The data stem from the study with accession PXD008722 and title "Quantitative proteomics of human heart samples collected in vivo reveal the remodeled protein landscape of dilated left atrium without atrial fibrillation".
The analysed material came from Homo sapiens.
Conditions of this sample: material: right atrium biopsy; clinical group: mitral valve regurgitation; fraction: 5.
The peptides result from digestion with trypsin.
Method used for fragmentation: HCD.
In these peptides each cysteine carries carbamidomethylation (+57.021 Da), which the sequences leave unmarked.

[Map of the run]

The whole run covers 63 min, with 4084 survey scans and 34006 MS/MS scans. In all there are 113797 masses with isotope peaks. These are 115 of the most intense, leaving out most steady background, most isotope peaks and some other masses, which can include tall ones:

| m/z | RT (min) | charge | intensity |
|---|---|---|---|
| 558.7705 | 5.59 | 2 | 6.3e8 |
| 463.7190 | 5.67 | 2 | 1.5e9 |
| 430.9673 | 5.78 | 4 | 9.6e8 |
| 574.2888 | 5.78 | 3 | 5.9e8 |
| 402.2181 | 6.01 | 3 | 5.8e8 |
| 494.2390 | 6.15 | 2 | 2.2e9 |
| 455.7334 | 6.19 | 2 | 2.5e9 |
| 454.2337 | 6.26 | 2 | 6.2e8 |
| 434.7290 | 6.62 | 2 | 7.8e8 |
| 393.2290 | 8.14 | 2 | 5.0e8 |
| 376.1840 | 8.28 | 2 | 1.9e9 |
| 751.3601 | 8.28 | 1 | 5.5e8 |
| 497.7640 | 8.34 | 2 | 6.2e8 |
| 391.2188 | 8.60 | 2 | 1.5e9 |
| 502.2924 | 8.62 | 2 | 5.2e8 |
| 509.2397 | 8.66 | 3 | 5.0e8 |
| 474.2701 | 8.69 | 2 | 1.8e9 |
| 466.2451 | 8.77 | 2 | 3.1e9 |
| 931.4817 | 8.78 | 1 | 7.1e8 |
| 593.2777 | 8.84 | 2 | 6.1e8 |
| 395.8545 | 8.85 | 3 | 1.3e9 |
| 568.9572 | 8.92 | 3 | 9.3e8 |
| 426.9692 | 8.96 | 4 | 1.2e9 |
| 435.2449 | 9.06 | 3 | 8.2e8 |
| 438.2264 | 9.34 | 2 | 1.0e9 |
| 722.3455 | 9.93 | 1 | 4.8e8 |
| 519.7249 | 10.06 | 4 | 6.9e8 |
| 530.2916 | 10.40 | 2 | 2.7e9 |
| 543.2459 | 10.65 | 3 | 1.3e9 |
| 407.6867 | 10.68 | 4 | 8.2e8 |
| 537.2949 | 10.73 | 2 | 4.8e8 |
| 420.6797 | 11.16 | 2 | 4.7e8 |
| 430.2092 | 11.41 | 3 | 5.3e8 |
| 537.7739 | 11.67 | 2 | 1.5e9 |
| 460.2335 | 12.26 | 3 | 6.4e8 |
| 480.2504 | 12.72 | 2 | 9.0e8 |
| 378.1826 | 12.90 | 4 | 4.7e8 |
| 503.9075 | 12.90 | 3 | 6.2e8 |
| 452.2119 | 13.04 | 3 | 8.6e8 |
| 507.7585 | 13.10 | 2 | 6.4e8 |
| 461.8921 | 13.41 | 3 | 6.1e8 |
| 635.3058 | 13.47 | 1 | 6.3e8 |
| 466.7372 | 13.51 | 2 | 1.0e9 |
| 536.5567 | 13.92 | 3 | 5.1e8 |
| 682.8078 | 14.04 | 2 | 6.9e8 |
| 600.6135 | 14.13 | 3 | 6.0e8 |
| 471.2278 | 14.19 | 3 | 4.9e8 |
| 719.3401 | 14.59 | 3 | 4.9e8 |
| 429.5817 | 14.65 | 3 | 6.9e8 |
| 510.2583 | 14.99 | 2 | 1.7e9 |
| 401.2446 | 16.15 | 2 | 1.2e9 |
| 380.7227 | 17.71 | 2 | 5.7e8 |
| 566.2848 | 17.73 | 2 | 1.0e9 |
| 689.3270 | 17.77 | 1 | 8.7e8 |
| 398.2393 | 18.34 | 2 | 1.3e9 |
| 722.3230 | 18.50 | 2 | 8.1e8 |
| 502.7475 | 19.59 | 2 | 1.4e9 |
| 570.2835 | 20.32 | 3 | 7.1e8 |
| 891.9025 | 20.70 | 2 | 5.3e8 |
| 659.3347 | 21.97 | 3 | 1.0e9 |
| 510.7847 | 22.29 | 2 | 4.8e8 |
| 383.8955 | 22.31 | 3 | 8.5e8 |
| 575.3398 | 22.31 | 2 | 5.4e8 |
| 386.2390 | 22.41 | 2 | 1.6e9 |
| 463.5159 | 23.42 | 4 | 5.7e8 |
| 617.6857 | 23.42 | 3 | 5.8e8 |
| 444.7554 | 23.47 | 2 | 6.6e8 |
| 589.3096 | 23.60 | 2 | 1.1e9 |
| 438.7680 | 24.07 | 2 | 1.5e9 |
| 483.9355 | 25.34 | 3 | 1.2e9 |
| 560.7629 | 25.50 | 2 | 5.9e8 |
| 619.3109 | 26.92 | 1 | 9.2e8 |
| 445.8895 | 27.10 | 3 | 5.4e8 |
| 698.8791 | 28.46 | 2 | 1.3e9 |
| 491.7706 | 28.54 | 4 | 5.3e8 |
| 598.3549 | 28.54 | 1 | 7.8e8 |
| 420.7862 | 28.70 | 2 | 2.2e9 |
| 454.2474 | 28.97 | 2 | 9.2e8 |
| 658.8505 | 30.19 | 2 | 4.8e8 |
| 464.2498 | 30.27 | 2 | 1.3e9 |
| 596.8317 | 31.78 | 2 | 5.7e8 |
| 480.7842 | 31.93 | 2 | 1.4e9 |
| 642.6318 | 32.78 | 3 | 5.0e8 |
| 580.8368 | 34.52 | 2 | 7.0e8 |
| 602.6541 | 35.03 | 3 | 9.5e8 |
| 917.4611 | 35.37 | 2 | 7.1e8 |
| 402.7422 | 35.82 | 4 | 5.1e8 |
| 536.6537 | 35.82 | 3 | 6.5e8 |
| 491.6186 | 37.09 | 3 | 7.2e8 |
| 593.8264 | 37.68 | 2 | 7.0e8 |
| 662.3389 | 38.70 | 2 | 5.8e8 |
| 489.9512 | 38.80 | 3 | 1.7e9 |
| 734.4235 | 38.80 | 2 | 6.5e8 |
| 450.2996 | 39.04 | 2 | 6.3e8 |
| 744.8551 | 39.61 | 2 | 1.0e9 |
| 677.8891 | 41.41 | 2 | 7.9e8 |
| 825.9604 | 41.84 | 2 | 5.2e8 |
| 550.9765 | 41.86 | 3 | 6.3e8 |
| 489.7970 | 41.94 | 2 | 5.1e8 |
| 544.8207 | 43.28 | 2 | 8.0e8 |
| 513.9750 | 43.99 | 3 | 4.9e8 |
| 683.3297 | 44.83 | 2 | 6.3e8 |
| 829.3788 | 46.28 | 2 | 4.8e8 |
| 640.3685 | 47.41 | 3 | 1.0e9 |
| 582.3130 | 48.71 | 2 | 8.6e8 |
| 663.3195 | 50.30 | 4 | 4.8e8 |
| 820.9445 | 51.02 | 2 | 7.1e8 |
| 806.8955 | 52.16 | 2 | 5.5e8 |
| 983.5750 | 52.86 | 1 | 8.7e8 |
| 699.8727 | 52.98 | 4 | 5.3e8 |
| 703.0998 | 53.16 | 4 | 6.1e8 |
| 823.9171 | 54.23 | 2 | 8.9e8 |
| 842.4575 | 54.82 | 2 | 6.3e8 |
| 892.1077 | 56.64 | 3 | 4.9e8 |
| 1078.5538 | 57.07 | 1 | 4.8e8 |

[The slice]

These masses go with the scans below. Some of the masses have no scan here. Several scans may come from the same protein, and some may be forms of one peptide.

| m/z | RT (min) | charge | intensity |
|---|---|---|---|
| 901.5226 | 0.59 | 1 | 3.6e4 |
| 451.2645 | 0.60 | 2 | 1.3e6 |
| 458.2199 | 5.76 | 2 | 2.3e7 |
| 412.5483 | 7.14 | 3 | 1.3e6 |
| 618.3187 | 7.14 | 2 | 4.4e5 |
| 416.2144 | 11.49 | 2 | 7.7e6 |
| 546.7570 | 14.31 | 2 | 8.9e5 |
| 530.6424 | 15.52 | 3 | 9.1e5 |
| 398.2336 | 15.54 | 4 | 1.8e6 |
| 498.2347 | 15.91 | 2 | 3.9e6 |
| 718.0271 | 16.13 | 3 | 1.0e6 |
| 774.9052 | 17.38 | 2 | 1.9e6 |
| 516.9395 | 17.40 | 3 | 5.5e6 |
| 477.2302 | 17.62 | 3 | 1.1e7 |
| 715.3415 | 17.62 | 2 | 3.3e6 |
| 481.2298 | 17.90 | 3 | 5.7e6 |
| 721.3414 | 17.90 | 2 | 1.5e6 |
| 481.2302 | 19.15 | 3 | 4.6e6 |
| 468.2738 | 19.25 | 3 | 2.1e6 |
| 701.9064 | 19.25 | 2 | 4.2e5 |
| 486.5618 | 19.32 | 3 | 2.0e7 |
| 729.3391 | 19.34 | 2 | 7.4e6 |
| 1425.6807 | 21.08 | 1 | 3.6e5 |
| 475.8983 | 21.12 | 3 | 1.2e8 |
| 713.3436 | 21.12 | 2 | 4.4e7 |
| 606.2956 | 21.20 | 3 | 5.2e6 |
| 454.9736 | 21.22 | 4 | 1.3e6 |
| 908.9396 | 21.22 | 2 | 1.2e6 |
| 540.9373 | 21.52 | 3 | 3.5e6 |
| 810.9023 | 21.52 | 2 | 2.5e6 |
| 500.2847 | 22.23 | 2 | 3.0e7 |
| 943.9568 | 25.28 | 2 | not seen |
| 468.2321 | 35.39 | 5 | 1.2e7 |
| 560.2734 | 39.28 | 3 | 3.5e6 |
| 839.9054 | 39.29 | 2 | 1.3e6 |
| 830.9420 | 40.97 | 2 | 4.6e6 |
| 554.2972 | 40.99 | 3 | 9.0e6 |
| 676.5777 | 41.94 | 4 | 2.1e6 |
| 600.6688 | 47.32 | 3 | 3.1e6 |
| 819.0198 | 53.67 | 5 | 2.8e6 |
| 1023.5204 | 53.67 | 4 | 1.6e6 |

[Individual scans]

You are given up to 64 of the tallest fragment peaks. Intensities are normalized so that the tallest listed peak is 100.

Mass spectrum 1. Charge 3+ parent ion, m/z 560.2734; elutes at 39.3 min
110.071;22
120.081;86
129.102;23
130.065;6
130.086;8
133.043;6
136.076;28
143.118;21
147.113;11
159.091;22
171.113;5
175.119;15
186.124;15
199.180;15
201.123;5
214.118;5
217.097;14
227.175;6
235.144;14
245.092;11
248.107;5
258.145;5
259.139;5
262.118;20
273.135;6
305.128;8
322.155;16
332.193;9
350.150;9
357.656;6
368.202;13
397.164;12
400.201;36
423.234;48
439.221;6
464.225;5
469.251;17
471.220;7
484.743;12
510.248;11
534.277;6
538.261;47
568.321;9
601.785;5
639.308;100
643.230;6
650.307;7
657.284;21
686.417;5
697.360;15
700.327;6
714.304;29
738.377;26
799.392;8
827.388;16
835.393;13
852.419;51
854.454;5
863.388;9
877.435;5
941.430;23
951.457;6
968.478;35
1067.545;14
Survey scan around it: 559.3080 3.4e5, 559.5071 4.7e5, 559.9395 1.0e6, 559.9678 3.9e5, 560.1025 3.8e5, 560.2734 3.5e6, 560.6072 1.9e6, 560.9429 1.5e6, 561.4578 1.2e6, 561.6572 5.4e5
Proposed peptides: {"VCHLM(ox)GINVTDFTR": "almost certain, 99%"}
Marked peaks: y1 175.119 | y3 423.234 | y4 538.261 | y5 639.308 | y6 738.377 | y7 852.419 | b3 397.164 | b4 510.248 | b5 657.284 | b6 714.304 | b6++ 357.656 | b7 827.388 | b8 941.430 | b8++ 471.220 | y2-NH3 259.139 | y7-NH3 835.393 | b6-CH4SO 650.307 | b8-CH4SO 877.435 | a7 799.392 | GI-CO internal 143.118 | GI internal 171.113 | NV-CO internal 186.124 | VT internal 201.123 | NV internal 214.118 | imm(H) 110.071 | imm(F) 120.081 | imm(C(cam)) 133.043

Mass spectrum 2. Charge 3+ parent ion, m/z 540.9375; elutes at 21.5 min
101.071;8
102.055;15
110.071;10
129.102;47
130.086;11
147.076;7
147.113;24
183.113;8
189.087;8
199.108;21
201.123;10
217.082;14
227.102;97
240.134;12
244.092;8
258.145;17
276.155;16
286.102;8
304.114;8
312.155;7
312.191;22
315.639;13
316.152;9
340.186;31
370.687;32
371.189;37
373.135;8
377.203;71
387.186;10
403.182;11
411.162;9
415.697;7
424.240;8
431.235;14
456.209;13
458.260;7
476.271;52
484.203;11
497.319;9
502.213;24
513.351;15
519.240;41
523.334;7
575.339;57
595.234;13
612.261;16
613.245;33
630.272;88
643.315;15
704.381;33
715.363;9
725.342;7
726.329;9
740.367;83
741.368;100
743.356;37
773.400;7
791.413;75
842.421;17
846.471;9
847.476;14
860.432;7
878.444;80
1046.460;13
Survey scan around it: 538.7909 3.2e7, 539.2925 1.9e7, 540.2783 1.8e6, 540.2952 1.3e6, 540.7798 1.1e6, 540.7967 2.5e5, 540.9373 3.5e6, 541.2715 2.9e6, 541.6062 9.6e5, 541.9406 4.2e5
Proposed peptides: {"KEEDQLSSEVVTEK": "almost certain, 99%"}
Marked peaks: y1 147.113 | y2 276.155 | y3 377.203 | y4 476.271 | y5 575.339 | y6 704.381 | y7 791.413 | y8 878.444 | b2 258.145 | b3 387.186 | b4 502.213 | b5 630.272 | b5++ 315.639 | b6 743.356 | b7++ 415.697 | b9 1046.460 | y1-H2O 129.102 | y1-NH3 130.086 | y4-H2O 458.260 | y7-H2O 773.400 | y8-H2O 860.432 | b2-H2O 240.134 | b4-H2O 484.203 | b5-H2O 612.261 | b5-NH3 613.245 | b6-H2O 725.342 | b6-NH3 726.329 | a6 715.363 | LS-H2O internal 183.113 | SE-CO internal 189.087 | LS internal 201.123 | SE internal 217.082 | DQ internal 244.092 | SSE-H2O internal 286.102 | SSE internal 304.114 | SEV internal 316.152 | EDQ internal 373.135 | SSEV internal 403.182 | imm(Q) 101.071 | imm(E) 102.055

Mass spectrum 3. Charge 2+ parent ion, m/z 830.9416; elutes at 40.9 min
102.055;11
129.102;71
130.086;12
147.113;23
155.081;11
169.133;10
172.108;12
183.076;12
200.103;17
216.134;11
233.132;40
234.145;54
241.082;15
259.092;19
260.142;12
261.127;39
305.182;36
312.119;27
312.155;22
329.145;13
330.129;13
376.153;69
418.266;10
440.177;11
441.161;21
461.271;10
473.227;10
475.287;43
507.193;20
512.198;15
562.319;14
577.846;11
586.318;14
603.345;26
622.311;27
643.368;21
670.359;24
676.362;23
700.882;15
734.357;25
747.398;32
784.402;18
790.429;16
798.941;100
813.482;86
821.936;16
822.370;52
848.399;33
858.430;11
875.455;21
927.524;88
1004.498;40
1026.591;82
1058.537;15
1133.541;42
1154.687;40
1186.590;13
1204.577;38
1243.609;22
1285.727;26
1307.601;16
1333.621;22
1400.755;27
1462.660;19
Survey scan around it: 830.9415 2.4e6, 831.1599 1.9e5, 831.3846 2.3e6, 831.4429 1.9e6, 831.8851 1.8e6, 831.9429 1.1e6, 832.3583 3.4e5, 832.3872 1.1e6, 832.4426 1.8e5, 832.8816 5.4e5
Proposed peptides: {"M(ox)LDMKVNPIQGLASK": "almost certain, 99%"}
Marked peaks: y1 147.113 | y2 234.145 | y3 305.182 | y4 418.266 | y5 475.287 | y6 603.345 | y8 813.482 | y9 927.524 | y10 1026.591 | y11 1154.687 | y11++ 577.846 | y12 1285.727 | y12++ 643.368 | y13 1400.755 | y13++ 700.882 | b2 261.127 | b3 376.153 | b4 507.193 | b6 734.357 | b7 848.399 | b8++ 473.227 | b9 1058.537 | b10 1186.590 | b11 1243.609 | b11++ 622.311 | y1-H2O 129.102 | y1-NH3 130.086 | y2-H2O 216.134 | y6-NH3 586.318 | b3-CH4SO 312.155 | b6-CH4SO 670.359 | b7-CH4SO 784.402 | a2 233.132 | precursor-CH4SO++ 798.941 | precursor-H2O++ 821.936 | MK internal 260.142
Likely also present: QAEEAEEQANTNLSK/2 at m/z 831.38, with b2 200.103 | b3 329.145 | y4 461.271 | y5 562.319 | y6 676.362 | y7 747.398 | y8 875.455 | y9 1004.498 | y10 1133.541 | y11 1204.577 | y12 1333.621 | y13 1462.660

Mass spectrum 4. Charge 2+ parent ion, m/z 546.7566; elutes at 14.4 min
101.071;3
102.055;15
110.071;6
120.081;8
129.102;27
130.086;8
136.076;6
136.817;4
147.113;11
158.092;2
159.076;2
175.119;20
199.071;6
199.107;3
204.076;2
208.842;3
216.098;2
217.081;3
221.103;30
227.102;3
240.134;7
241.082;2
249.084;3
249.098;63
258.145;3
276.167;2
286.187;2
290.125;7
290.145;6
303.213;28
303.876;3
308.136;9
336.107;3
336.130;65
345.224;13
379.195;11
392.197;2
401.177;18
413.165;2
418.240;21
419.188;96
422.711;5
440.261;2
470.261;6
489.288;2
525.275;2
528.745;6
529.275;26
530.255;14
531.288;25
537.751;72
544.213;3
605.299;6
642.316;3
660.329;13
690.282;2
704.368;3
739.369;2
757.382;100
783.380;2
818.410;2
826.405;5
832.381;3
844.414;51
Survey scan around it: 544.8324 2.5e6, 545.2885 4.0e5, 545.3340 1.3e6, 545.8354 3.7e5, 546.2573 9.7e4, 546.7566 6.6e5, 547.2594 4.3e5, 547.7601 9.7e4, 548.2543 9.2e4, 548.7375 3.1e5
Proposed peptides: {"(pyro)-QHSPEGEGLR": "almost certain, 99%"}
Marked peaks: y1 175.119 | y3 345.224 | y5 531.288 | y6 660.329 | y7 757.382 | y7++ 379.195 | y8 844.414 | y8++ 422.711 | b2 249.098 | b3 336.130 | y1-NH3 158.092 | y6-H2O 642.316 | y7-H2O 739.369 | y8-H2O 826.405 | b5-H2O 544.213 | a2 221.103 | a3 308.136 | precursor-H2O++ 537.751 | PE-CO internal 199.107 | PE internal 227.102 | PEGE internal 413.165 | imm(Q) 101.071 | imm(E) 102.055 | imm(H) 110.071

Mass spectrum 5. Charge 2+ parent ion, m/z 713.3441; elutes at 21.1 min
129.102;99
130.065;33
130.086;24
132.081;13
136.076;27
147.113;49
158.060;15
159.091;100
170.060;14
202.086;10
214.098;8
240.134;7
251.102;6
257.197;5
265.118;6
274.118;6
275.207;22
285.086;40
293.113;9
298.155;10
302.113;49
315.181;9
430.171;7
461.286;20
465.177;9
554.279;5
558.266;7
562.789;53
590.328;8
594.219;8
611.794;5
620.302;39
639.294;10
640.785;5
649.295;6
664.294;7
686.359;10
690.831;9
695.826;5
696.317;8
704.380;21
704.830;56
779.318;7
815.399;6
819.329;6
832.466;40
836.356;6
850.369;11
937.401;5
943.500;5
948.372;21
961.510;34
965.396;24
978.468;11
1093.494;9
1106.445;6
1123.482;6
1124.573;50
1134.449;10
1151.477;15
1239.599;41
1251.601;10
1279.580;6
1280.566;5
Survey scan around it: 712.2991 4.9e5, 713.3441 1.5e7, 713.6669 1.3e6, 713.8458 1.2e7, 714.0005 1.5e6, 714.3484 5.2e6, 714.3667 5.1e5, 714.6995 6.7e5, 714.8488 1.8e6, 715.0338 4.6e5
Proposed peptides: {"WDYEKNEWKK": "almost certain, 99%"}
Marked peaks: y1 147.113 | y2 275.207 | y3 461.286 | y4 590.328 | y6 832.466 | y7 961.510 | y8 1124.573 | y8++ 562.789 | y9 1239.599 | y9++ 620.302 | b2 302.113 | b3 465.177 | b4 594.219 | b6 836.356 | b7 965.396 | b8 1151.477 | b9 1279.580 | y1-H2O 129.102 | y1-NH3 130.086 | y2-H2O 257.197 | y5-H2O 686.359 | y7-H2O 943.500 | y8-NH3++ 554.279 | y9-NH3++ 611.794 | b6-NH3 819.329 | b7-NH3 948.372 | b8-NH3 1134.449 | a2 274.118 | a7 937.401 | a8 1123.482 | precursor-NH3++ 704.830 | YE-CO internal 265.118 | YE internal 293.113 | WK internal 315.181 | NEW internal 430.171 | KNEW internal 558.266 | imm(Y) 136.076 | imm(W) 159.091

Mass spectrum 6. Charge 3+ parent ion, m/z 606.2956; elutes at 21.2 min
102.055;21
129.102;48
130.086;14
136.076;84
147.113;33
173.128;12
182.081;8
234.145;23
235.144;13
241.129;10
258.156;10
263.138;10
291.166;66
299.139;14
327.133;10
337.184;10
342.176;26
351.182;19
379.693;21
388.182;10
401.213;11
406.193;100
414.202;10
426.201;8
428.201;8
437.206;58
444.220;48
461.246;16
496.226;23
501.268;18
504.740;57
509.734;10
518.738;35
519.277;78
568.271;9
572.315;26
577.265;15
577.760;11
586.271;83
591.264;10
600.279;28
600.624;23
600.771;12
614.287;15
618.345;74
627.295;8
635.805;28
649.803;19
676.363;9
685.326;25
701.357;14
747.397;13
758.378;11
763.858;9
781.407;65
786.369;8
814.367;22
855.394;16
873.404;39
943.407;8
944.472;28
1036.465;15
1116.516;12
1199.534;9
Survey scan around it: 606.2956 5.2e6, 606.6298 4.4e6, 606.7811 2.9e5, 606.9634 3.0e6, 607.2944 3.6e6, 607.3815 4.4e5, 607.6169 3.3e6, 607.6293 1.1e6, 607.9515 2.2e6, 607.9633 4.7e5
Proposed peptides: {"TRADKEGDYYVLN(deam)GSK": "almost certain, 99%"}
Marked peaks: y1 147.113 | y2 234.145 | y3 291.166 | y4 406.193 | y5 519.277 | y6 618.345 | y7 781.407 | y8 944.472 | y10 1116.516 | b2 258.156 | b4 444.220 | b5 572.315 | b6 701.357 | b6++ 351.182 | b7 758.378 | b7++ 379.693 | b8 873.404 | b8++ 437.206 | b9 1036.465 | b9++ 518.738 | b10 1199.534 | b11++ 649.803 | b13++ 763.858 | y1-H2O 129.102 | y1-NH3 130.086 | y4-H2O 388.182 | y5-H2O 501.268 | b2-NH3 241.129 | b6-H2O++ 342.176 | b8-H2O 855.394 | b8-H2O++ 428.201 | b9-H2O++ 509.734 | b10-H2O++ 591.264 | precursor-NH3+++ 600.624 | YV-CO internal 235.144 | YV internal 263.138 | YY-CO internal 299.139 | YY internal 327.133 | YYV internal 426.201 | imm(E) 102.055 | imm(Y) 136.076

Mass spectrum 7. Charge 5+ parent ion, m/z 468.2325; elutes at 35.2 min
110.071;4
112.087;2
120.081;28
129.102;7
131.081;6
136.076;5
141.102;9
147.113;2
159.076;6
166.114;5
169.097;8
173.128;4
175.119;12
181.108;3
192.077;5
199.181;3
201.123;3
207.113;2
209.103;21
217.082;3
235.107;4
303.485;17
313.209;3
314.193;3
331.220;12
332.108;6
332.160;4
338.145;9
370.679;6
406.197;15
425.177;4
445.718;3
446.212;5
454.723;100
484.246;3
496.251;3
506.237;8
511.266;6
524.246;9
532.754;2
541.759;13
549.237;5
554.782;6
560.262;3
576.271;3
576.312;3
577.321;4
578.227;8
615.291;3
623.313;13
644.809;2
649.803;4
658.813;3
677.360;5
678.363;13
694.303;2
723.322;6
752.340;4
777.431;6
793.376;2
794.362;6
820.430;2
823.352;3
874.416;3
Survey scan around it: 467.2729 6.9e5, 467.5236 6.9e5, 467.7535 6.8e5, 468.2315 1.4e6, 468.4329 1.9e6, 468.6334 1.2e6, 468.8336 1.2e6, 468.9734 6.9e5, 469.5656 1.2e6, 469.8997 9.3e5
Proposed peptides: {"AHESVVKSEDFSLPAYMDRR": "almost certain, 99%"}
Marked peaks: y1 175.119 | y2 331.220 | y2++ 166.114 | y5++ 370.679 | y6++ 406.197 | y7++ 454.723 | y7+++ 303.485 | y8++ 511.266 | y9++ 554.782 | b2 209.103 | b3 338.145 | b4 425.177 | b5 524.246 | b6 623.313 | b9++ 484.246 | b10++ 541.759 | b11++ 615.291 | b12++ 658.813 | y2-H2O 313.209 | y2-NH3 314.193 | y4-NH3 560.262 | y5-NH3 723.322 | y6-H2O 793.376 | y6-NH3 794.362 | y7-H2O++ 445.718 | y7-NH3++ 446.212 | b5-H2O 506.237 | b8-H2O 820.430 | b10-H2O++ 532.754 | b12-H2O++ 649.803 | a2 181.108 | a5 496.251 | PA-CO internal 141.102 | PA internal 169.097 | SL-CO internal 173.128 | SL internal 201.123 | FS-CO internal 207.113 | ES internal 217.082 | FS internal 235.107 | SED internal 332.108 | PAY internal 332.160 | PAYMD internal 578.227 | imm(H) 110.071 | imm(R-NH3) 112.087 | imm(F) 120.081 | imm(Y) 136.076

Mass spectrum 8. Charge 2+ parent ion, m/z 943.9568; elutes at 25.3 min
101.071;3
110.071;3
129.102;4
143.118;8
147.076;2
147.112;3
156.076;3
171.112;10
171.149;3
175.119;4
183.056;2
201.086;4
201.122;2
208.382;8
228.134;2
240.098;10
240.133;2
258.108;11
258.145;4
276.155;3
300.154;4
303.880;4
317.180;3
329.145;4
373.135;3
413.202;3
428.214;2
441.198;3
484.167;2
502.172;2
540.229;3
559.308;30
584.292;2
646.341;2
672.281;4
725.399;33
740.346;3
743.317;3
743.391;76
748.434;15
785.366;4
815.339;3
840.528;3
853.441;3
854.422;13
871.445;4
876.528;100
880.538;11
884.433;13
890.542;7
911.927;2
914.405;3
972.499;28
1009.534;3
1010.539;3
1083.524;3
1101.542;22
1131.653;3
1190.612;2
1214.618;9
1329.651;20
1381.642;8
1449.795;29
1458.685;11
Proposed peptides: {"VAEQEDLETQPSPSVEK at M+1": "almost certain, 99%"}
Marked peaks: y1 147.112 | y2 276.155 | y5 559.308 | y6 646.341 | y7 743.391 | y8 871.445 | y9 972.499 | y10 1101.542 | y11 1214.618 | y12 1329.651 | y13 1458.685 | b2 171.112 | b3 300.154 | b4 428.214 | b6 672.281 | b7 785.366 | b8 914.405 | y1-H2O 129.102 | y2-H2O 258.145 | y8-H2O 853.441 | y8-NH3 854.422 | y10-H2O 1083.524 | b5-NH3 540.229 | a2 143.118 | AE internal 201.086 | EQ-H2O internal 240.098 | EQ internal 258.108 | AEQ internal 329.145 | QED internal 373.135 | PSVE internal 413.202 | imm(Q) 101.071

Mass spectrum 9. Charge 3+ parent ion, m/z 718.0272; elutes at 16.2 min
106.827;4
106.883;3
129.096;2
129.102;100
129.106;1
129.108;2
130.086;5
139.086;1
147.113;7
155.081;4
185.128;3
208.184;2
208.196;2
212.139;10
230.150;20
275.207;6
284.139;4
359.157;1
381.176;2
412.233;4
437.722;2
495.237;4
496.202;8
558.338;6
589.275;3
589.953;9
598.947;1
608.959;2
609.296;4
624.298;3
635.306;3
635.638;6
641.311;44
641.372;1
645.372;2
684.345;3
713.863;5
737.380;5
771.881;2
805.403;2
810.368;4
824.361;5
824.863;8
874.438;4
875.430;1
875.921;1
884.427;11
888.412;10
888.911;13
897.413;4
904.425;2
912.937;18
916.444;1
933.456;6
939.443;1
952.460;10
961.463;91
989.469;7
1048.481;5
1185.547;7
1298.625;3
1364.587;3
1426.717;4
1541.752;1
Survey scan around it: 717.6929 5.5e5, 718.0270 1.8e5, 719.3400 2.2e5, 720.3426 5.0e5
Proposed peptides: {"TKPGPEDKLHDQCSPWKK at M+1": "almost certain, 99%"}
Marked peaks: y1 147.113 | y2 275.207 | y4 558.338 | y5 645.372 | y6 805.403 | y7 933.456 | y8 1048.481 | y9 1185.547 | y10 1298.625 | y11 1426.717 | y11++ 713.863 | y12 1541.752 | y14++ 884.427 | y15++ 912.937 | y15+++ 608.959 | y16++ 961.463 | b2 230.150 | y1-H2O 129.102 | y1-NH3 130.086 | y10-NH3++ 641.311 | y14-H2O++ 875.430 | y14-NH3++ 875.921 | y15-NH3++ 904.425 | y16-H2O++ 952.460 | b2-H2O 212.139 | PG internal 155.081 | PW internal 284.139 | PGPE internal 381.176 | PWK internal 412.233 | PGPED internal 496.202 | PGPEDK internal 624.298 | y15+++ M+1 609.296

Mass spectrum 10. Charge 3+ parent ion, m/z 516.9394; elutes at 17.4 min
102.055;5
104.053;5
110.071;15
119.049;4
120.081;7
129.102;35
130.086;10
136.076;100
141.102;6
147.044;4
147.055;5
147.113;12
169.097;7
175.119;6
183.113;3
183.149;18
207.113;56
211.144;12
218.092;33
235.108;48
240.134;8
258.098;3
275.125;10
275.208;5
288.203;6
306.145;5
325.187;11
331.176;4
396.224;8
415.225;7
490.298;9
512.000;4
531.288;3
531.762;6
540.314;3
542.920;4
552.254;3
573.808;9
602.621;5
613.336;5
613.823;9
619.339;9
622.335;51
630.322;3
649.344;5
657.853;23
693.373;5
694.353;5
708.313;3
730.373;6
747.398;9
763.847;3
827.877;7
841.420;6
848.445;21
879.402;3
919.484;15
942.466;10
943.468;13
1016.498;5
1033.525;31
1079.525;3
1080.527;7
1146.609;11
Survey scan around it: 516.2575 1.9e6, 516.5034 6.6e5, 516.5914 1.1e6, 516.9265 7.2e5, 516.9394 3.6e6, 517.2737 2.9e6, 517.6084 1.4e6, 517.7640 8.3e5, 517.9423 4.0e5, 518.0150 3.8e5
Proposed peptides: {"YAAPLNATQESQKK": "almost certain, 99%"}
Marked peaks: y1 147.113 | y2 275.208 | y4 490.298 | y5 619.339 | y6 747.398 | y7 848.445 | y8 919.484 | y9 1033.525 | y10 1146.609 | y10++ 573.808 | y11++ 622.335 | y11+++ 415.225 | y12++ 657.853 | y13++ 693.373 | b2 235.108 | b3 306.145 | b6 630.322 | y1-H2O 129.102 | y1-NH3 130.086 | y6-NH3 730.373 | y9-NH3 1016.498 | y11-NH3++ 613.823 | y12-NH3++ 649.344 | a2 207.113 | AP-CO internal 141.102 | AP internal 169.097 | PL-CO internal 183.149 | PL internal 211.144 | AAP internal 240.134 | PLN internal 325.187 | APLN internal 396.224 | imm(E) 102.055 | imm(Y) 136.076

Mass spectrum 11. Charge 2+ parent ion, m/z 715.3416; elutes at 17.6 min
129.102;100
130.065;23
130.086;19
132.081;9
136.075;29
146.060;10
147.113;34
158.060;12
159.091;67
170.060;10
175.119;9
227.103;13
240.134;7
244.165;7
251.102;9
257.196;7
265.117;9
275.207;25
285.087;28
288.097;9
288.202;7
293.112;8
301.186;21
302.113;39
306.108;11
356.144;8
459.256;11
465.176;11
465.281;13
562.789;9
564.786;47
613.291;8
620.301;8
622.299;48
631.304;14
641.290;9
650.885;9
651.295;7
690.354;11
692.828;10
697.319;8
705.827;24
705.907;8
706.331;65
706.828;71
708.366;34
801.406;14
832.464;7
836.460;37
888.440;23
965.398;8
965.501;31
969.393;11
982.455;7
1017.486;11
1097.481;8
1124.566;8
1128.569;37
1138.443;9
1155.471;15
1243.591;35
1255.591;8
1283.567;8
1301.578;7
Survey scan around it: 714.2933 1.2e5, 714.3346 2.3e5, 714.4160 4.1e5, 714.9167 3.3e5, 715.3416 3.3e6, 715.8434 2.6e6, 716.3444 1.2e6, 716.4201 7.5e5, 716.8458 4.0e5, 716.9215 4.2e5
Against scan 5, this peptide measures about 3.99 Da heavier. The peaks in common include scan 5's b2, b3, b7, y1 and y2. Shifted by that mass: that scan's b8 to 1155.471, b9 to 1283.567, y3 to 465.281, y6 to 836.460, y7 to 965.501.
Proposed peptides: {"WDYEKNEW(kyn)KK": "highly likely, 90%"}
Marked peaks: y1 147.113 | y2 275.207 | y3 465.281 | y5 708.366 | y6 836.460 | y7 965.501 | y8 1128.569 | y8++ 564.786 | y9 1243.591 | y9++ 622.299 | b2 302.113 | b3 465.176 | b7 965.398 | b8 1155.471 | b9 1283.567 | y1-H2O 129.102 | y1-NH3 130.086 | y2-H2O 257.196 | y5-H2O 690.354 | y9-H2O++ 613.291 | b8-NH3 1138.443 | precursor-H2O++ 706.331 | precursor-NH3++ 706.828 | YE-CO internal 265.117 | YE internal 293.112 | imm(Y) 136.075 | imm(W) 159.091

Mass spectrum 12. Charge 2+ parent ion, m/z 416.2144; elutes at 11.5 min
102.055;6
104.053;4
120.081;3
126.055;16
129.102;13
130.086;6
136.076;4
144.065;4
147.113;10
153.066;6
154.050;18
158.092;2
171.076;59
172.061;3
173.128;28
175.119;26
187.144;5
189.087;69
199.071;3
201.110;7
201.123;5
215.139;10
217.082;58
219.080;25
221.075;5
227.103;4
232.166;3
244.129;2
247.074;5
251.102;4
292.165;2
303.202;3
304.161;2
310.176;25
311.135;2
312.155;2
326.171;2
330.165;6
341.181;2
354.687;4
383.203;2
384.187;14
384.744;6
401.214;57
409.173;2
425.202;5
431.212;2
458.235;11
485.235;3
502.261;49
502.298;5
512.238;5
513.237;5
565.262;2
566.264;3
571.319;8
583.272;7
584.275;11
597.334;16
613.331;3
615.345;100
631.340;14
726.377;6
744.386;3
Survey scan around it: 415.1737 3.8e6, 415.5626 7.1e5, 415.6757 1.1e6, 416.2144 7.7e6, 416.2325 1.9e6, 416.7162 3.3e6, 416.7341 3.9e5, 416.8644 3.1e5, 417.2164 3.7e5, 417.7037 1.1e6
Proposed peptides: {"SELTPER": "almost certain, 99%"}
Marked peaks: y1 175.119 | y2 304.161 | y3 401.214 | y4 502.261 | y5 615.345 | y6 744.386 | b2 217.082 | b3 330.165 | b4 431.212 | y1-NH3 158.092 | y3-H2O 383.203 | y3-NH3 384.187 | y4-NH3 485.235 | y5-H2O 597.334 | y6-H2O 726.377 | b2-H2O 199.071 | b3-H2O 312.155 | a2 189.087 | LT-CO internal 187.144 | LT internal 215.139 | PE internal 227.103 | imm(E) 102.055

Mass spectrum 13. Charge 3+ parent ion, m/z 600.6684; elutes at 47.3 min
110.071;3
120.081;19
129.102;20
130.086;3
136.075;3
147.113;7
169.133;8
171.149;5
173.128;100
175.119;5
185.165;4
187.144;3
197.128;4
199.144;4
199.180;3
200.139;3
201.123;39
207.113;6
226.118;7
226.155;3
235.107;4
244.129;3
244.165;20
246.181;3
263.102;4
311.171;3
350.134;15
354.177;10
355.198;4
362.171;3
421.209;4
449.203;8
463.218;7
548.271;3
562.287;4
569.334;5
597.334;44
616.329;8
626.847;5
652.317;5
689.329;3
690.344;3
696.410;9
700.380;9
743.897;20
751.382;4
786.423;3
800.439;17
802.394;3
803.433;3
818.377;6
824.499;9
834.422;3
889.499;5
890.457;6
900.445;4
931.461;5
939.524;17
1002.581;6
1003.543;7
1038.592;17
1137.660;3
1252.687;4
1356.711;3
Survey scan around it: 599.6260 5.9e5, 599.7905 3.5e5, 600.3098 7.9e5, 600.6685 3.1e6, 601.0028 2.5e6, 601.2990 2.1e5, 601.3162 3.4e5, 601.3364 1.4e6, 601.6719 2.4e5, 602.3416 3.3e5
Proposed peptides: {"SLLSFDVVDKVPQQPK": "almost certain, 99%"}
Marked peaks: y1 147.113 | y2 244.165 | y5 597.334 | y7 824.499 | y8 939.524 | y9 1038.592 | y10 1137.660 | y10++ 569.334 | y11 1252.687 | y11++ 626.847 | y12++ 700.380 | y13++ 743.897 | y14++ 800.439 | b2 201.123 | y1-H2O 129.102 | y1-NH3 130.086 | y2-H2O 226.155 | y3-NH3 355.198 | a2 173.128 | VP-CO internal 169.133 | VV-CO internal 171.149 | VP internal 197.128 | VV internal 199.144 | SF-CO internal 207.113 | PQ internal 226.118 | SF internal 235.107 | DK internal 244.129 | FD internal 263.102 | SFD internal 350.134 | PQQ internal 354.177 | FDV internal 362.171 | SFDV internal 449.203 | LSFD internal 463.218 | imm(F) 120.081

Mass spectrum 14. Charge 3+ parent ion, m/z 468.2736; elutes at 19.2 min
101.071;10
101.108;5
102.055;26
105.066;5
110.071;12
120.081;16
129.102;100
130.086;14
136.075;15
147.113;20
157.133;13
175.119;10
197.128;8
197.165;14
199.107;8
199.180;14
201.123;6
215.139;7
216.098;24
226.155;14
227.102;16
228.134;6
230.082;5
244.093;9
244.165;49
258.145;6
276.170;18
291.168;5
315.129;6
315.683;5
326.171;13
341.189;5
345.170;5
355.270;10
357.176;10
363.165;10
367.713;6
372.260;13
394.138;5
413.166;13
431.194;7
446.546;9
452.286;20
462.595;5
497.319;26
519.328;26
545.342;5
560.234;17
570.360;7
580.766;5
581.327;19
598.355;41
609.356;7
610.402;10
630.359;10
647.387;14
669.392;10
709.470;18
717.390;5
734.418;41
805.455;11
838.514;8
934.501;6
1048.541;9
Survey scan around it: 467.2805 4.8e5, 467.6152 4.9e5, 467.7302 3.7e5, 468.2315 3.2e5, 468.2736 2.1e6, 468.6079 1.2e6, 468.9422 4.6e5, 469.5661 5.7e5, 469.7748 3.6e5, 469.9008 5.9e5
Proposed peptides: {"KIINEASQFKPK": "almost certain, 99%"}
Marked peaks: y1 147.113 | y2 244.165 | y3 372.260 | y4 519.328 | y5 647.387 | y6 734.418 | y6++ 367.713 | y7 805.455 | y8 934.501 | y9 1048.541 | b3 355.270 | b5 598.355 | b6 669.392 | y1-H2O 129.102 | y1-NH3 130.086 | y5-NH3 630.359 | y5-NH3++ 315.683 | y6-NH3 717.390 | b4-NH3 452.286 | b4-H2O++ 226.155 | b5-NH3++ 291.168 | a1 101.108 | a5 570.360 | precursor-NH3+++ 462.595 | SQ internal 216.098 | IN internal 228.134 | NE internal 244.093 | FK internal 276.170 | NEA internal 315.129 | INE internal 357.176 | SQF internal 363.165 | imm(Q) 101.071 | imm(E) 102.055 | imm(F) 120.081

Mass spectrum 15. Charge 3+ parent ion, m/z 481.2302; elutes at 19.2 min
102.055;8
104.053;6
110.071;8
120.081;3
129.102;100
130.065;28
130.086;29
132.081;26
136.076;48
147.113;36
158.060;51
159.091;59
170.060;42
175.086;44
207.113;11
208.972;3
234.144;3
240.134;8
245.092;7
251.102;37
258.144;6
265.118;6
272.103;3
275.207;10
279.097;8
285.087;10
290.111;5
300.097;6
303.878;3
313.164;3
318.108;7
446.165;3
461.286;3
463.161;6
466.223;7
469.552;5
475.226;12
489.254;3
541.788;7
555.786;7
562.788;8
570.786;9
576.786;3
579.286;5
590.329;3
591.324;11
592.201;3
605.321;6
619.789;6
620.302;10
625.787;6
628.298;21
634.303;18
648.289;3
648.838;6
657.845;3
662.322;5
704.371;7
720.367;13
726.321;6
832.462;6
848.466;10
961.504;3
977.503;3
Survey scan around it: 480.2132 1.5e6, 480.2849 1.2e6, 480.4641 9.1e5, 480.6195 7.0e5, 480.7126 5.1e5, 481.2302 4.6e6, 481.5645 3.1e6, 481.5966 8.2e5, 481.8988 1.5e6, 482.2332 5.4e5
Proposed peptides: none found

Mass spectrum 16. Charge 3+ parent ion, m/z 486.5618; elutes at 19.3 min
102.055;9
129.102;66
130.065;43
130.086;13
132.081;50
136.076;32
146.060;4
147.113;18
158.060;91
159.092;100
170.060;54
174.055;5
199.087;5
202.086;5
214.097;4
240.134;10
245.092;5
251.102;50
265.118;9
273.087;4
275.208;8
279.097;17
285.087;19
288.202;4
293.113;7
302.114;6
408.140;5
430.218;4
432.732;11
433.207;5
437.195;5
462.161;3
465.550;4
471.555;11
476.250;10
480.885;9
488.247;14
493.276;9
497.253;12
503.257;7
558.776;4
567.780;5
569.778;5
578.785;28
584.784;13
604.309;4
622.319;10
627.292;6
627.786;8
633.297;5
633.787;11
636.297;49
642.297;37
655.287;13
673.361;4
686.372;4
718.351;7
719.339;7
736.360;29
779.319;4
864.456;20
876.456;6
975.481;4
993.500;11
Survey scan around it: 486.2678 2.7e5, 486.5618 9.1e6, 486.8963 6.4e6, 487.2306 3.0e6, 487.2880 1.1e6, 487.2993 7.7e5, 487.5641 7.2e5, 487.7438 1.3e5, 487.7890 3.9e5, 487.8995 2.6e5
Compared with scan 5, the neutral mass is about 31.99 Da heavier. Shared peaks include that scan's b2, y1 and y2. Shifted by that mass, divided by the ion's charge: scan 5's y3 to 493.276, y4 to 622.319, y6 to 864.456, y7 to 993.500, y8++ to 578.785.
Proposed peptides: {"WDYEKNEW(diox)KK": "highly likely, 90%"}
Marked peaks: y1 147.113 | y2 275.208 | y3 493.276 | y4 622.319 | y5 736.360 | y6 864.456 | y6++ 432.732 | y7 993.500 | y7++ 497.253 | y8++ 578.785 | y9++ 636.297 | b2 302.114 | y1-H2O 129.102 | y1-NH3 130.086 | y3-NH3 476.250 | y4-H2O 604.309 | y5-H2O 718.351 | y5-NH3 719.339 | y7-H2O 975.481 | y7-H2O++ 488.247 | y8-H2O++ 569.778 | y9-H2O++ 627.292 | y9-NH3++ 627.786 | precursor-NH3+++ 480.885 | DY-CO internal 251.102 | YE-CO internal 265.118 | DY internal 279.097 | YE internal 293.113 | DYE internal 408.140 | NEW(diox) internal 462.161 | imm(E) 102.055 | imm(Y) 136.076 | imm(W) 159.092

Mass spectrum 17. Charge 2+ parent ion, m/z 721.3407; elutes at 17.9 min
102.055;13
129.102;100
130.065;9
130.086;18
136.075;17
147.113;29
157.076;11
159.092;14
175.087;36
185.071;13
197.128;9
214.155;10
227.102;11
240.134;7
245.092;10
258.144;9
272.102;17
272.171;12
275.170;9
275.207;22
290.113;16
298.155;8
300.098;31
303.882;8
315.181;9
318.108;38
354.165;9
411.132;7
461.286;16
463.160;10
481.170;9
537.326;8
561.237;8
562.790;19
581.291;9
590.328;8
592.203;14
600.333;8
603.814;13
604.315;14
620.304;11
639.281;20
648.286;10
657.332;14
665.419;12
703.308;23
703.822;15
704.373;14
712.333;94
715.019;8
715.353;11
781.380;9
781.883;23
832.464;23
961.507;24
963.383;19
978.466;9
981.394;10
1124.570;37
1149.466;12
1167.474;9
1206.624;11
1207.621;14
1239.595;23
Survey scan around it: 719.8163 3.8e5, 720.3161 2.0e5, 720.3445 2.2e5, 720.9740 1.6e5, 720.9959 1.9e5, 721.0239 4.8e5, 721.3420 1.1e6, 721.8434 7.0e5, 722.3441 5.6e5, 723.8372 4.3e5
Compared with scan 5, this peptide measures about 15.99 Da heavier. Recurring here: that scan's y3, y4, y6, y7, y8, y8++, y9 and y9++. Moved by the same mass: scan 5's b2 to 318.108, b3 to 481.170, b7 to 981.394, b8 to 1167.474.
Proposed peptides: {"W(ox)DYEKNEWKK": "highly likely, 90%"}
Marked peaks: y1 147.113 | y2 275.207 | y3 461.286 | y4 590.328 | y5 704.373 | y6 832.464 | y7 961.507 | y8 1124.570 | y8++ 562.790 | y9 1239.595 | y9++ 620.304 | b2 318.108 | b3 481.170 | b7 981.394 | b8 1167.474 | b9++ 648.286 | y1-H2O 129.102 | y1-NH3 130.086 | b2-H2O 300.098 | b3-H2O 463.160 | b4-H2O 592.203 | b7-H2O 963.383 | b8-H2O 1149.466 | b9-H2O++ 639.281 | a1 175.087 | a2 290.113 | precursor-H2O++ 712.333 | EK-H2O internal 240.134 | EK internal 258.144 | WK internal 315.181 | imm(E) 102.055 | imm(Y) 136.075 | imm(W) 159.092

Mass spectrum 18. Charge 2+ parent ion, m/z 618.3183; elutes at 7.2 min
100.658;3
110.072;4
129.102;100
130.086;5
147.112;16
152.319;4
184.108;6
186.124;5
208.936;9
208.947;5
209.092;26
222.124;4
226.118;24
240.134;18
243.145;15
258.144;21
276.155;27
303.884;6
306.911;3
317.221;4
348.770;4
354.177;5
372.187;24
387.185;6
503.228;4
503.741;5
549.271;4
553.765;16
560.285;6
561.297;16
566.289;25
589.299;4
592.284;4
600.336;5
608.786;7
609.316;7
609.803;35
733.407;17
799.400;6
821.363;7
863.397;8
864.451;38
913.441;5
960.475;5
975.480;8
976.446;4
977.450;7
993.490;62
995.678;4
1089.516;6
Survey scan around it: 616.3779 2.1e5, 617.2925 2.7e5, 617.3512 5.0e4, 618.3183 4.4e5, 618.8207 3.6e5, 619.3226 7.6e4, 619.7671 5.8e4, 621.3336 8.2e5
Proposed peptides: {"NKEMSKIEEK": "almost certain, 99%"}
Marked peaks: y1 147.112 | y2 276.155 | y6 733.407 | y7 864.451 | y8 993.490 | y9++ 561.297 | b2 243.145 | b3 372.187 | b4 503.228 | b8 960.475 | b9 1089.516 | y1-H2O 129.102 | y1-NH3 130.086 | y2-H2O 258.144 | y3-H2O 387.185 | y8-H2O 975.480 | b2-NH3 226.118 | b3-H2O 354.177 | precursor-H2O++ 609.316 | precursor-NH3++ 609.803

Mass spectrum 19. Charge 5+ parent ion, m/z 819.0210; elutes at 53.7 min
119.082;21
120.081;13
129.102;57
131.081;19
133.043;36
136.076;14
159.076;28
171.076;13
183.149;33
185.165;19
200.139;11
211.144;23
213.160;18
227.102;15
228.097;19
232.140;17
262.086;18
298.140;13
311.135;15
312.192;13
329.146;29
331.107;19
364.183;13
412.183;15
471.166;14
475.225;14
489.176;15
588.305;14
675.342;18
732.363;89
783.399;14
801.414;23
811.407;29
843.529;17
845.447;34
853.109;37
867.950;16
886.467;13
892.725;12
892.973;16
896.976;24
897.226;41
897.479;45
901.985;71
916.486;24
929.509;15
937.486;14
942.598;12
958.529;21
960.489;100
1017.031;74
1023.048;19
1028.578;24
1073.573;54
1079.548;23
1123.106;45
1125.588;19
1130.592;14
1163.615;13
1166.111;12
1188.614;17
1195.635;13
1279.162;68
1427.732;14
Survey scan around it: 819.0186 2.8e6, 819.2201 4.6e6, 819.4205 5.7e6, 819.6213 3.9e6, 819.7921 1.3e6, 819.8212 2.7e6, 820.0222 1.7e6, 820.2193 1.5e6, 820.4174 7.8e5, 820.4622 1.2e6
Proposed peptides: {"ASSTCPLTFENVKVPEANILGQIGHGYKYAIGSLNEGR": "almost certain, 99%"}
Marked peaks: y2 232.140 | y4 475.225 | y5 588.305 | y6 675.342 | y7 732.363 | y8 845.447 | y9 916.486 | y10 1079.548 | y13 1427.732 | y15++ 811.407 | y16++ 867.950 | y18++ 960.489 | y19++ 1017.031 | y20++ 1073.573 | y21++ 1130.592 | y22++ 1166.111 | y24++ 1279.162 | y24+++ 853.109 | y31+++ 1125.588 | y33+++ 1195.635 | b2 159.076 | b3-H2O 228.097 | b4-H2O 329.146 | b5-H2O 489.176 | a2 131.081 | PL-CO internal 183.149 | PL internal 211.144 | PE internal 227.102 | TC internal 262.086 | PEA internal 298.140 | PLT internal 312.192 | PEAN internal 412.183 | imm(F) 120.081 | imm(C(cam)) 133.043 | imm(Y) 136.076

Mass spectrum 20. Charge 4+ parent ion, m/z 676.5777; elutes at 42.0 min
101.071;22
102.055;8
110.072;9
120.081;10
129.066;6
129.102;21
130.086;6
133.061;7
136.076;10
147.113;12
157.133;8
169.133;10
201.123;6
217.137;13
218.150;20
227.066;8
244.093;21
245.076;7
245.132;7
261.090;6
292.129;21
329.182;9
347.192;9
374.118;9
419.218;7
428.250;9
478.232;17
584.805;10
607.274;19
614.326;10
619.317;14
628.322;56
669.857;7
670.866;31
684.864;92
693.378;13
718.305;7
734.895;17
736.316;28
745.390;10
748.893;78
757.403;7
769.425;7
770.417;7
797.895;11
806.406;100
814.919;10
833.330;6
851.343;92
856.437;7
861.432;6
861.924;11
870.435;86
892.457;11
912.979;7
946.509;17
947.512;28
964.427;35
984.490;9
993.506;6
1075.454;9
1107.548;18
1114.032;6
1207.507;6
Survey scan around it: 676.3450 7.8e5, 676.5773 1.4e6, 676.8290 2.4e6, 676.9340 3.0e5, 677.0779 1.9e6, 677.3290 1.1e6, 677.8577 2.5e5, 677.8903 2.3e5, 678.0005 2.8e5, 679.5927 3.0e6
Proposed peptides: {"LRQLEEERNSLQDQLDEEMEAK": "almost certain, 99%"}
Marked peaks: y1 147.113 | y2 218.150 | y3 347.192 | y4 478.232 | y5 607.274 | y6 736.316 | y7 851.343 | y8 964.427 | y10 1207.507 | b6 769.425 | b9++ 584.805 | b10++ 628.322 | b10+++ 419.218 | b11++ 684.864 | b12++ 748.893 | b13++ 806.406 | b14++ 870.435 | b16++ 984.490 | y1-H2O 129.102 | y1-NH3 130.086 | y2-NH3 201.123 | y3-H2O 329.182 | y6-H2O 718.305 | y7-H2O 833.330 | y9-NH3 1075.454 | b10-H2O++ 619.317 | b13-NH3++ 797.895 | b14-H2O++ 861.432 | b14-NH3++ 861.924 | DE-H2O internal 227.066 | QD internal 244.093 | DE internal 245.076 | EM internal 261.090 | DEE internal 374.118 | imm(Q) 101.071 | imm(E) 102.055

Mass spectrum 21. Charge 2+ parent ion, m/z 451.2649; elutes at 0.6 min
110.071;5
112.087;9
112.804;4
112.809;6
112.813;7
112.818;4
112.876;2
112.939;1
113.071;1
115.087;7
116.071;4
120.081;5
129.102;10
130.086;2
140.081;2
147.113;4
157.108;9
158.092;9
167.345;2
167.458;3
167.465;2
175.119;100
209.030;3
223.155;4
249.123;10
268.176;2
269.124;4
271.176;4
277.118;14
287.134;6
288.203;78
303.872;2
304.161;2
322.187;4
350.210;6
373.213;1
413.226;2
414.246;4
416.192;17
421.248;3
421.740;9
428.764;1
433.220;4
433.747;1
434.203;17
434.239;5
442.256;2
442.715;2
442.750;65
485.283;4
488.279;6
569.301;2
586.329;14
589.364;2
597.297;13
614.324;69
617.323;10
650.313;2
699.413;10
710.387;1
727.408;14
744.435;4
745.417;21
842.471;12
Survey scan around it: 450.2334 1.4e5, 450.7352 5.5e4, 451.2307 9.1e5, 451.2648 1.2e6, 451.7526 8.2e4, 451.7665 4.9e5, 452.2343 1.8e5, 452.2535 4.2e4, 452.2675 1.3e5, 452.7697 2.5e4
Proposed peptides: {"RKEAELR": "almost certain, 99%"}
Marked peaks: y1 175.119 | y2 288.203 | y4 488.279 | y5 617.323 | y6 745.417 | y6++ 373.213 | b3 414.246 | b4 485.283 | b5 614.324 | b6 727.408 | y1-H2O 157.108 | y1-NH3 158.092 | y2-NH3 271.176 | b2-NH3 268.176 | b5-NH3 597.297 | b6-NH3 710.387 | a5 586.329 | a6 699.413 | precursor-H2O++ 442.256 | precursor-NH3++ 442.750 | imm(R-NH3) 112.087

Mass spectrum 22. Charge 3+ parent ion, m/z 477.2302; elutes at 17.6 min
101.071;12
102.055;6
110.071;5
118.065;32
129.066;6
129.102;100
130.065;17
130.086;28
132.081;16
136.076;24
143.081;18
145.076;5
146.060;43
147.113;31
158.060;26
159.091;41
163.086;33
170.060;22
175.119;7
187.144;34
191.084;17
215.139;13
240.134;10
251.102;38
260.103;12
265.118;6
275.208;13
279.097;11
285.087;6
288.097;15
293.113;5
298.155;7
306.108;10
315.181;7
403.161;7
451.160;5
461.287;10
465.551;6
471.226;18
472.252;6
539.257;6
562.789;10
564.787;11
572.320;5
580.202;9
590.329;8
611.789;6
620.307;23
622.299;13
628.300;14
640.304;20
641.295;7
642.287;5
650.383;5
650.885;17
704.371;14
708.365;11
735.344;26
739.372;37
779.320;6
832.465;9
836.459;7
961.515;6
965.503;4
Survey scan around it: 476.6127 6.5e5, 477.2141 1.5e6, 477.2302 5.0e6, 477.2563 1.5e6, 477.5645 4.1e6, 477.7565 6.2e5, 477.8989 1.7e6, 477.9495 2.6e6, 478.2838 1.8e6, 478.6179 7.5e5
Compared with scan 5, the neutral mass is about 4.00 Da heavier. Shared peaks include scan 5's y1, y2, y3, y4, y6, y7, y8++ and y9++. Moved by the same mass: that scan's b2 to 306.108.
Proposed peptides: {"W(kyn)DYEKNEWKK": "about even, 60%", "something else": "about even, 40%"}
Marked peaks: y1 147.113 | y2 275.208 | y3 461.287 | y4 590.329 | y5 704.371 | y6 832.465 | y7 961.515 | y8++ 562.789 | y9++ 620.307 | b2 306.108 | b9++ 642.287 | y1-H2O 129.102 | y1-NH3 130.086 | y4-H2O 572.320 | y7-H2O++ 472.252 | y9-NH3++ 611.789 | b2-H2O 288.097 | b3-H2O 451.160 | b4-H2O 580.202 | a1 163.086 | precursor-H2O+++ 471.226 | imm(E) 102.055 | imm(Y) 136.076 | imm(W) 159.091

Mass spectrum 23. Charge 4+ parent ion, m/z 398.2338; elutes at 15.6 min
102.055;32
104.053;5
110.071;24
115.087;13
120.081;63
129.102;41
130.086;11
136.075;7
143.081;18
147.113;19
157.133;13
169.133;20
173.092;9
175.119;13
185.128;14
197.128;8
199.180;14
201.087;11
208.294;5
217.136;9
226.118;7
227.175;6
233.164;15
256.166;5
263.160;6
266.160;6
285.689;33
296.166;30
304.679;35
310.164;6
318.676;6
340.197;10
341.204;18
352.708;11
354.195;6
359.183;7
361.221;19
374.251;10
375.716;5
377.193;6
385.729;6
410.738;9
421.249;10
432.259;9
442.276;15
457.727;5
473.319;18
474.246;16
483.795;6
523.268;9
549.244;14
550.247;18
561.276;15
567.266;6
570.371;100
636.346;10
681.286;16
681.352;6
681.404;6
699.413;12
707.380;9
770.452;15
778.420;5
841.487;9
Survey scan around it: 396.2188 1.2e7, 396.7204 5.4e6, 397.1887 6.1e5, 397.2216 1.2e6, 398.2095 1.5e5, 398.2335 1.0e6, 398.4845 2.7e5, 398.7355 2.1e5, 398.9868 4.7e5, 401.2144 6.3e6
Proposed peptides: {"HKEQLLAAEPVRAK": "almost certain, 99%"}
Marked peaks: y1 147.113 | y3 374.251 | y4 473.319 | y5 570.371 | y5++ 285.689 | y6 699.413 | y7 770.452 | y7++ 385.729 | y8 841.487 | y8++ 421.249 | b2 266.160 | b5 636.346 | b5++ 318.676 | b7++ 410.738 | y1-H2O 129.102 | y1-NH3 130.086 | y6-H2O 681.404 | y6-H2O++ 341.204 | b3-H2O 377.193 | b5-NH3++ 310.164 | LAA internal 256.166 | imm(E) 102.055 | imm(H) 110.071

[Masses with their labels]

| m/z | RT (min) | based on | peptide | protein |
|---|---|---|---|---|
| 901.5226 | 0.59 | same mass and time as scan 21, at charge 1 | RKEAELR | ACSL1 (or a close relative) |
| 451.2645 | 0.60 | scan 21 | RKEAELR | ACSL1 (or a close relative) |
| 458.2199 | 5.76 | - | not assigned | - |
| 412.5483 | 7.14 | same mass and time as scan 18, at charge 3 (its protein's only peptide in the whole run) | NKEMSKIEEK | PLEKHA5 (rests on one peptide) |
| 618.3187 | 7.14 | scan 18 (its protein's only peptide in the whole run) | NKEMSKIEEK | PLEKHA5 (rests on one peptide) |
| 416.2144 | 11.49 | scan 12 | SELTPER | CMYA5 |
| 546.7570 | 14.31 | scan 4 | (pyro)-QHSPEGEGLR | CMYA5 |
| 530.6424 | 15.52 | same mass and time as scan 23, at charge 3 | HKEQLLAAEPVRAK | UBXN6 |
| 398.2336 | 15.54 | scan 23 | HKEQLLAAEPVRAK | UBXN6 |
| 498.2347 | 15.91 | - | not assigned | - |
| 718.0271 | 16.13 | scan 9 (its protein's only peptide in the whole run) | TKPGPEDKLHDQCSPWKK at M+1 | FOLR2 (rests on one peptide) |
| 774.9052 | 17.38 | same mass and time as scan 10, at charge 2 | YAAPLNATQESQKK | CMYA5 |
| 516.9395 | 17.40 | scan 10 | YAAPLNATQESQKK | CMYA5 |
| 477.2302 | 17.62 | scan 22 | W(kyn)DYEKNEWKK (uncertain) | COX4I1, if the peptide is right |
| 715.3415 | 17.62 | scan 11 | WDYEKNEW(kyn)KK | COX4I1 |
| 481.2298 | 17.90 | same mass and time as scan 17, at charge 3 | W(ox)DYEKNEWKK | COX4I1 |
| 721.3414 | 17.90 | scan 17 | W(ox)DYEKNEWKK | COX4I1 |
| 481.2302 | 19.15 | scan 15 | not assigned | - |
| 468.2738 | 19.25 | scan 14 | KIINEASQFKPK | CMYA5 |
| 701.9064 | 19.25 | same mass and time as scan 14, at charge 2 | KIINEASQFKPK | CMYA5 |
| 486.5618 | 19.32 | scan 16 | WDYEKNEW(diox)KK | COX4I1 |
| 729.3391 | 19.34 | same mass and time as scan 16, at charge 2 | WDYEKNEW(diox)KK | COX4I1 |
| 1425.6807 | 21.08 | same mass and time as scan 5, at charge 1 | WDYEKNEWKK | COX4I1 |
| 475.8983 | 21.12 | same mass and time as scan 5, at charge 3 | WDYEKNEWKK | COX4I1 |
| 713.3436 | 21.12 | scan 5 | WDYEKNEWKK | COX4I1 |
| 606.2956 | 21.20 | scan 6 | TRADKEGDYYVLN(deam)GSK | ACADSB |
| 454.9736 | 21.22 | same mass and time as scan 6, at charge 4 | TRADKEGDYYVLN(deam)GSK | ACADSB |
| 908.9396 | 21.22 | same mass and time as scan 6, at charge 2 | TRADKEGDYYVLN(deam)GSK | ACADSB |
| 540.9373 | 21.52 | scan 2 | KEEDQLSSEVVTEK | CMYA5 |
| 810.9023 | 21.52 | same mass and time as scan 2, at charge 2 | KEEDQLSSEVVTEK | CMYA5 |
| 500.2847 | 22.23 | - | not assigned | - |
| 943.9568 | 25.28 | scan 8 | VAEQEDLETQPSPSVEK at M+1 | CMYA5 |
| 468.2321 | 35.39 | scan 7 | AHESVVKSEDFSLPAYMDRR | COX4I1 |
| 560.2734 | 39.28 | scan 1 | VCHLM(ox)GINVTDFTR | MYH11 |
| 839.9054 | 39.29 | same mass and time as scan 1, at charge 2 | VCHLM(ox)GINVTDFTR | MYH11 |
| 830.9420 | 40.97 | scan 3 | M(ox)LDMKVNPIQGLASK | COX4I1 |
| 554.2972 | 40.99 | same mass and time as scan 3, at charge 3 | M(ox)LDMKVNPIQGLASK | COX4I1 |
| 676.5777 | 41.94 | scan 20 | LRQLEEERNSLQDQLDEEMEAK | MYH11 |
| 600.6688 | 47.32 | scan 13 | SLLSFDVVDKVPQQPK | CMYA5 |
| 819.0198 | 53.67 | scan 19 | ASSTCPLTFENVKVPEANILGQIGHGYKYAIGSLNEGR | ACADSB |
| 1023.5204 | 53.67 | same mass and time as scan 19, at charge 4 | ASSTCPLTFENVKVPEANILGQIGHGYKYAIGSLNEGR | ACADSB |

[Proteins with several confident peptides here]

- Scans 1 and 20: 2 peptides of Myosin-11 (MYH11, P35749). These scans cover residues 381-394 and 1338-1359 of its 1972 residues.
- Scans 2, 4, 8, 10, 12, 13 and 14: 7 peptides of Cardiomyopathy-associated protein 5 (CMYA5, Q8N3K9). These scans cover residues 801-825, 2196-2212, 2374-2389, 2839-2845, 3486-3499 and 3843-3852 of its 4069 residues.
- Scans 3, 5, 7, 11, 16 and 17: 3 peptides of Cytochrome c oxidase subunit 4 isoform 1, mitochondrial (COX4I1, P13073). These scans cover residues 23-42 and 145-169 of its 169 residues. Scan 22 may belong here too.
- Scans 6 and 19: 2 peptides of Short/branched chain specific acyl-CoA dehydrogenase, mitochondrial (ACADSB, P45954). These scans cover residues 190-205 and 257-294 of its 432 residues.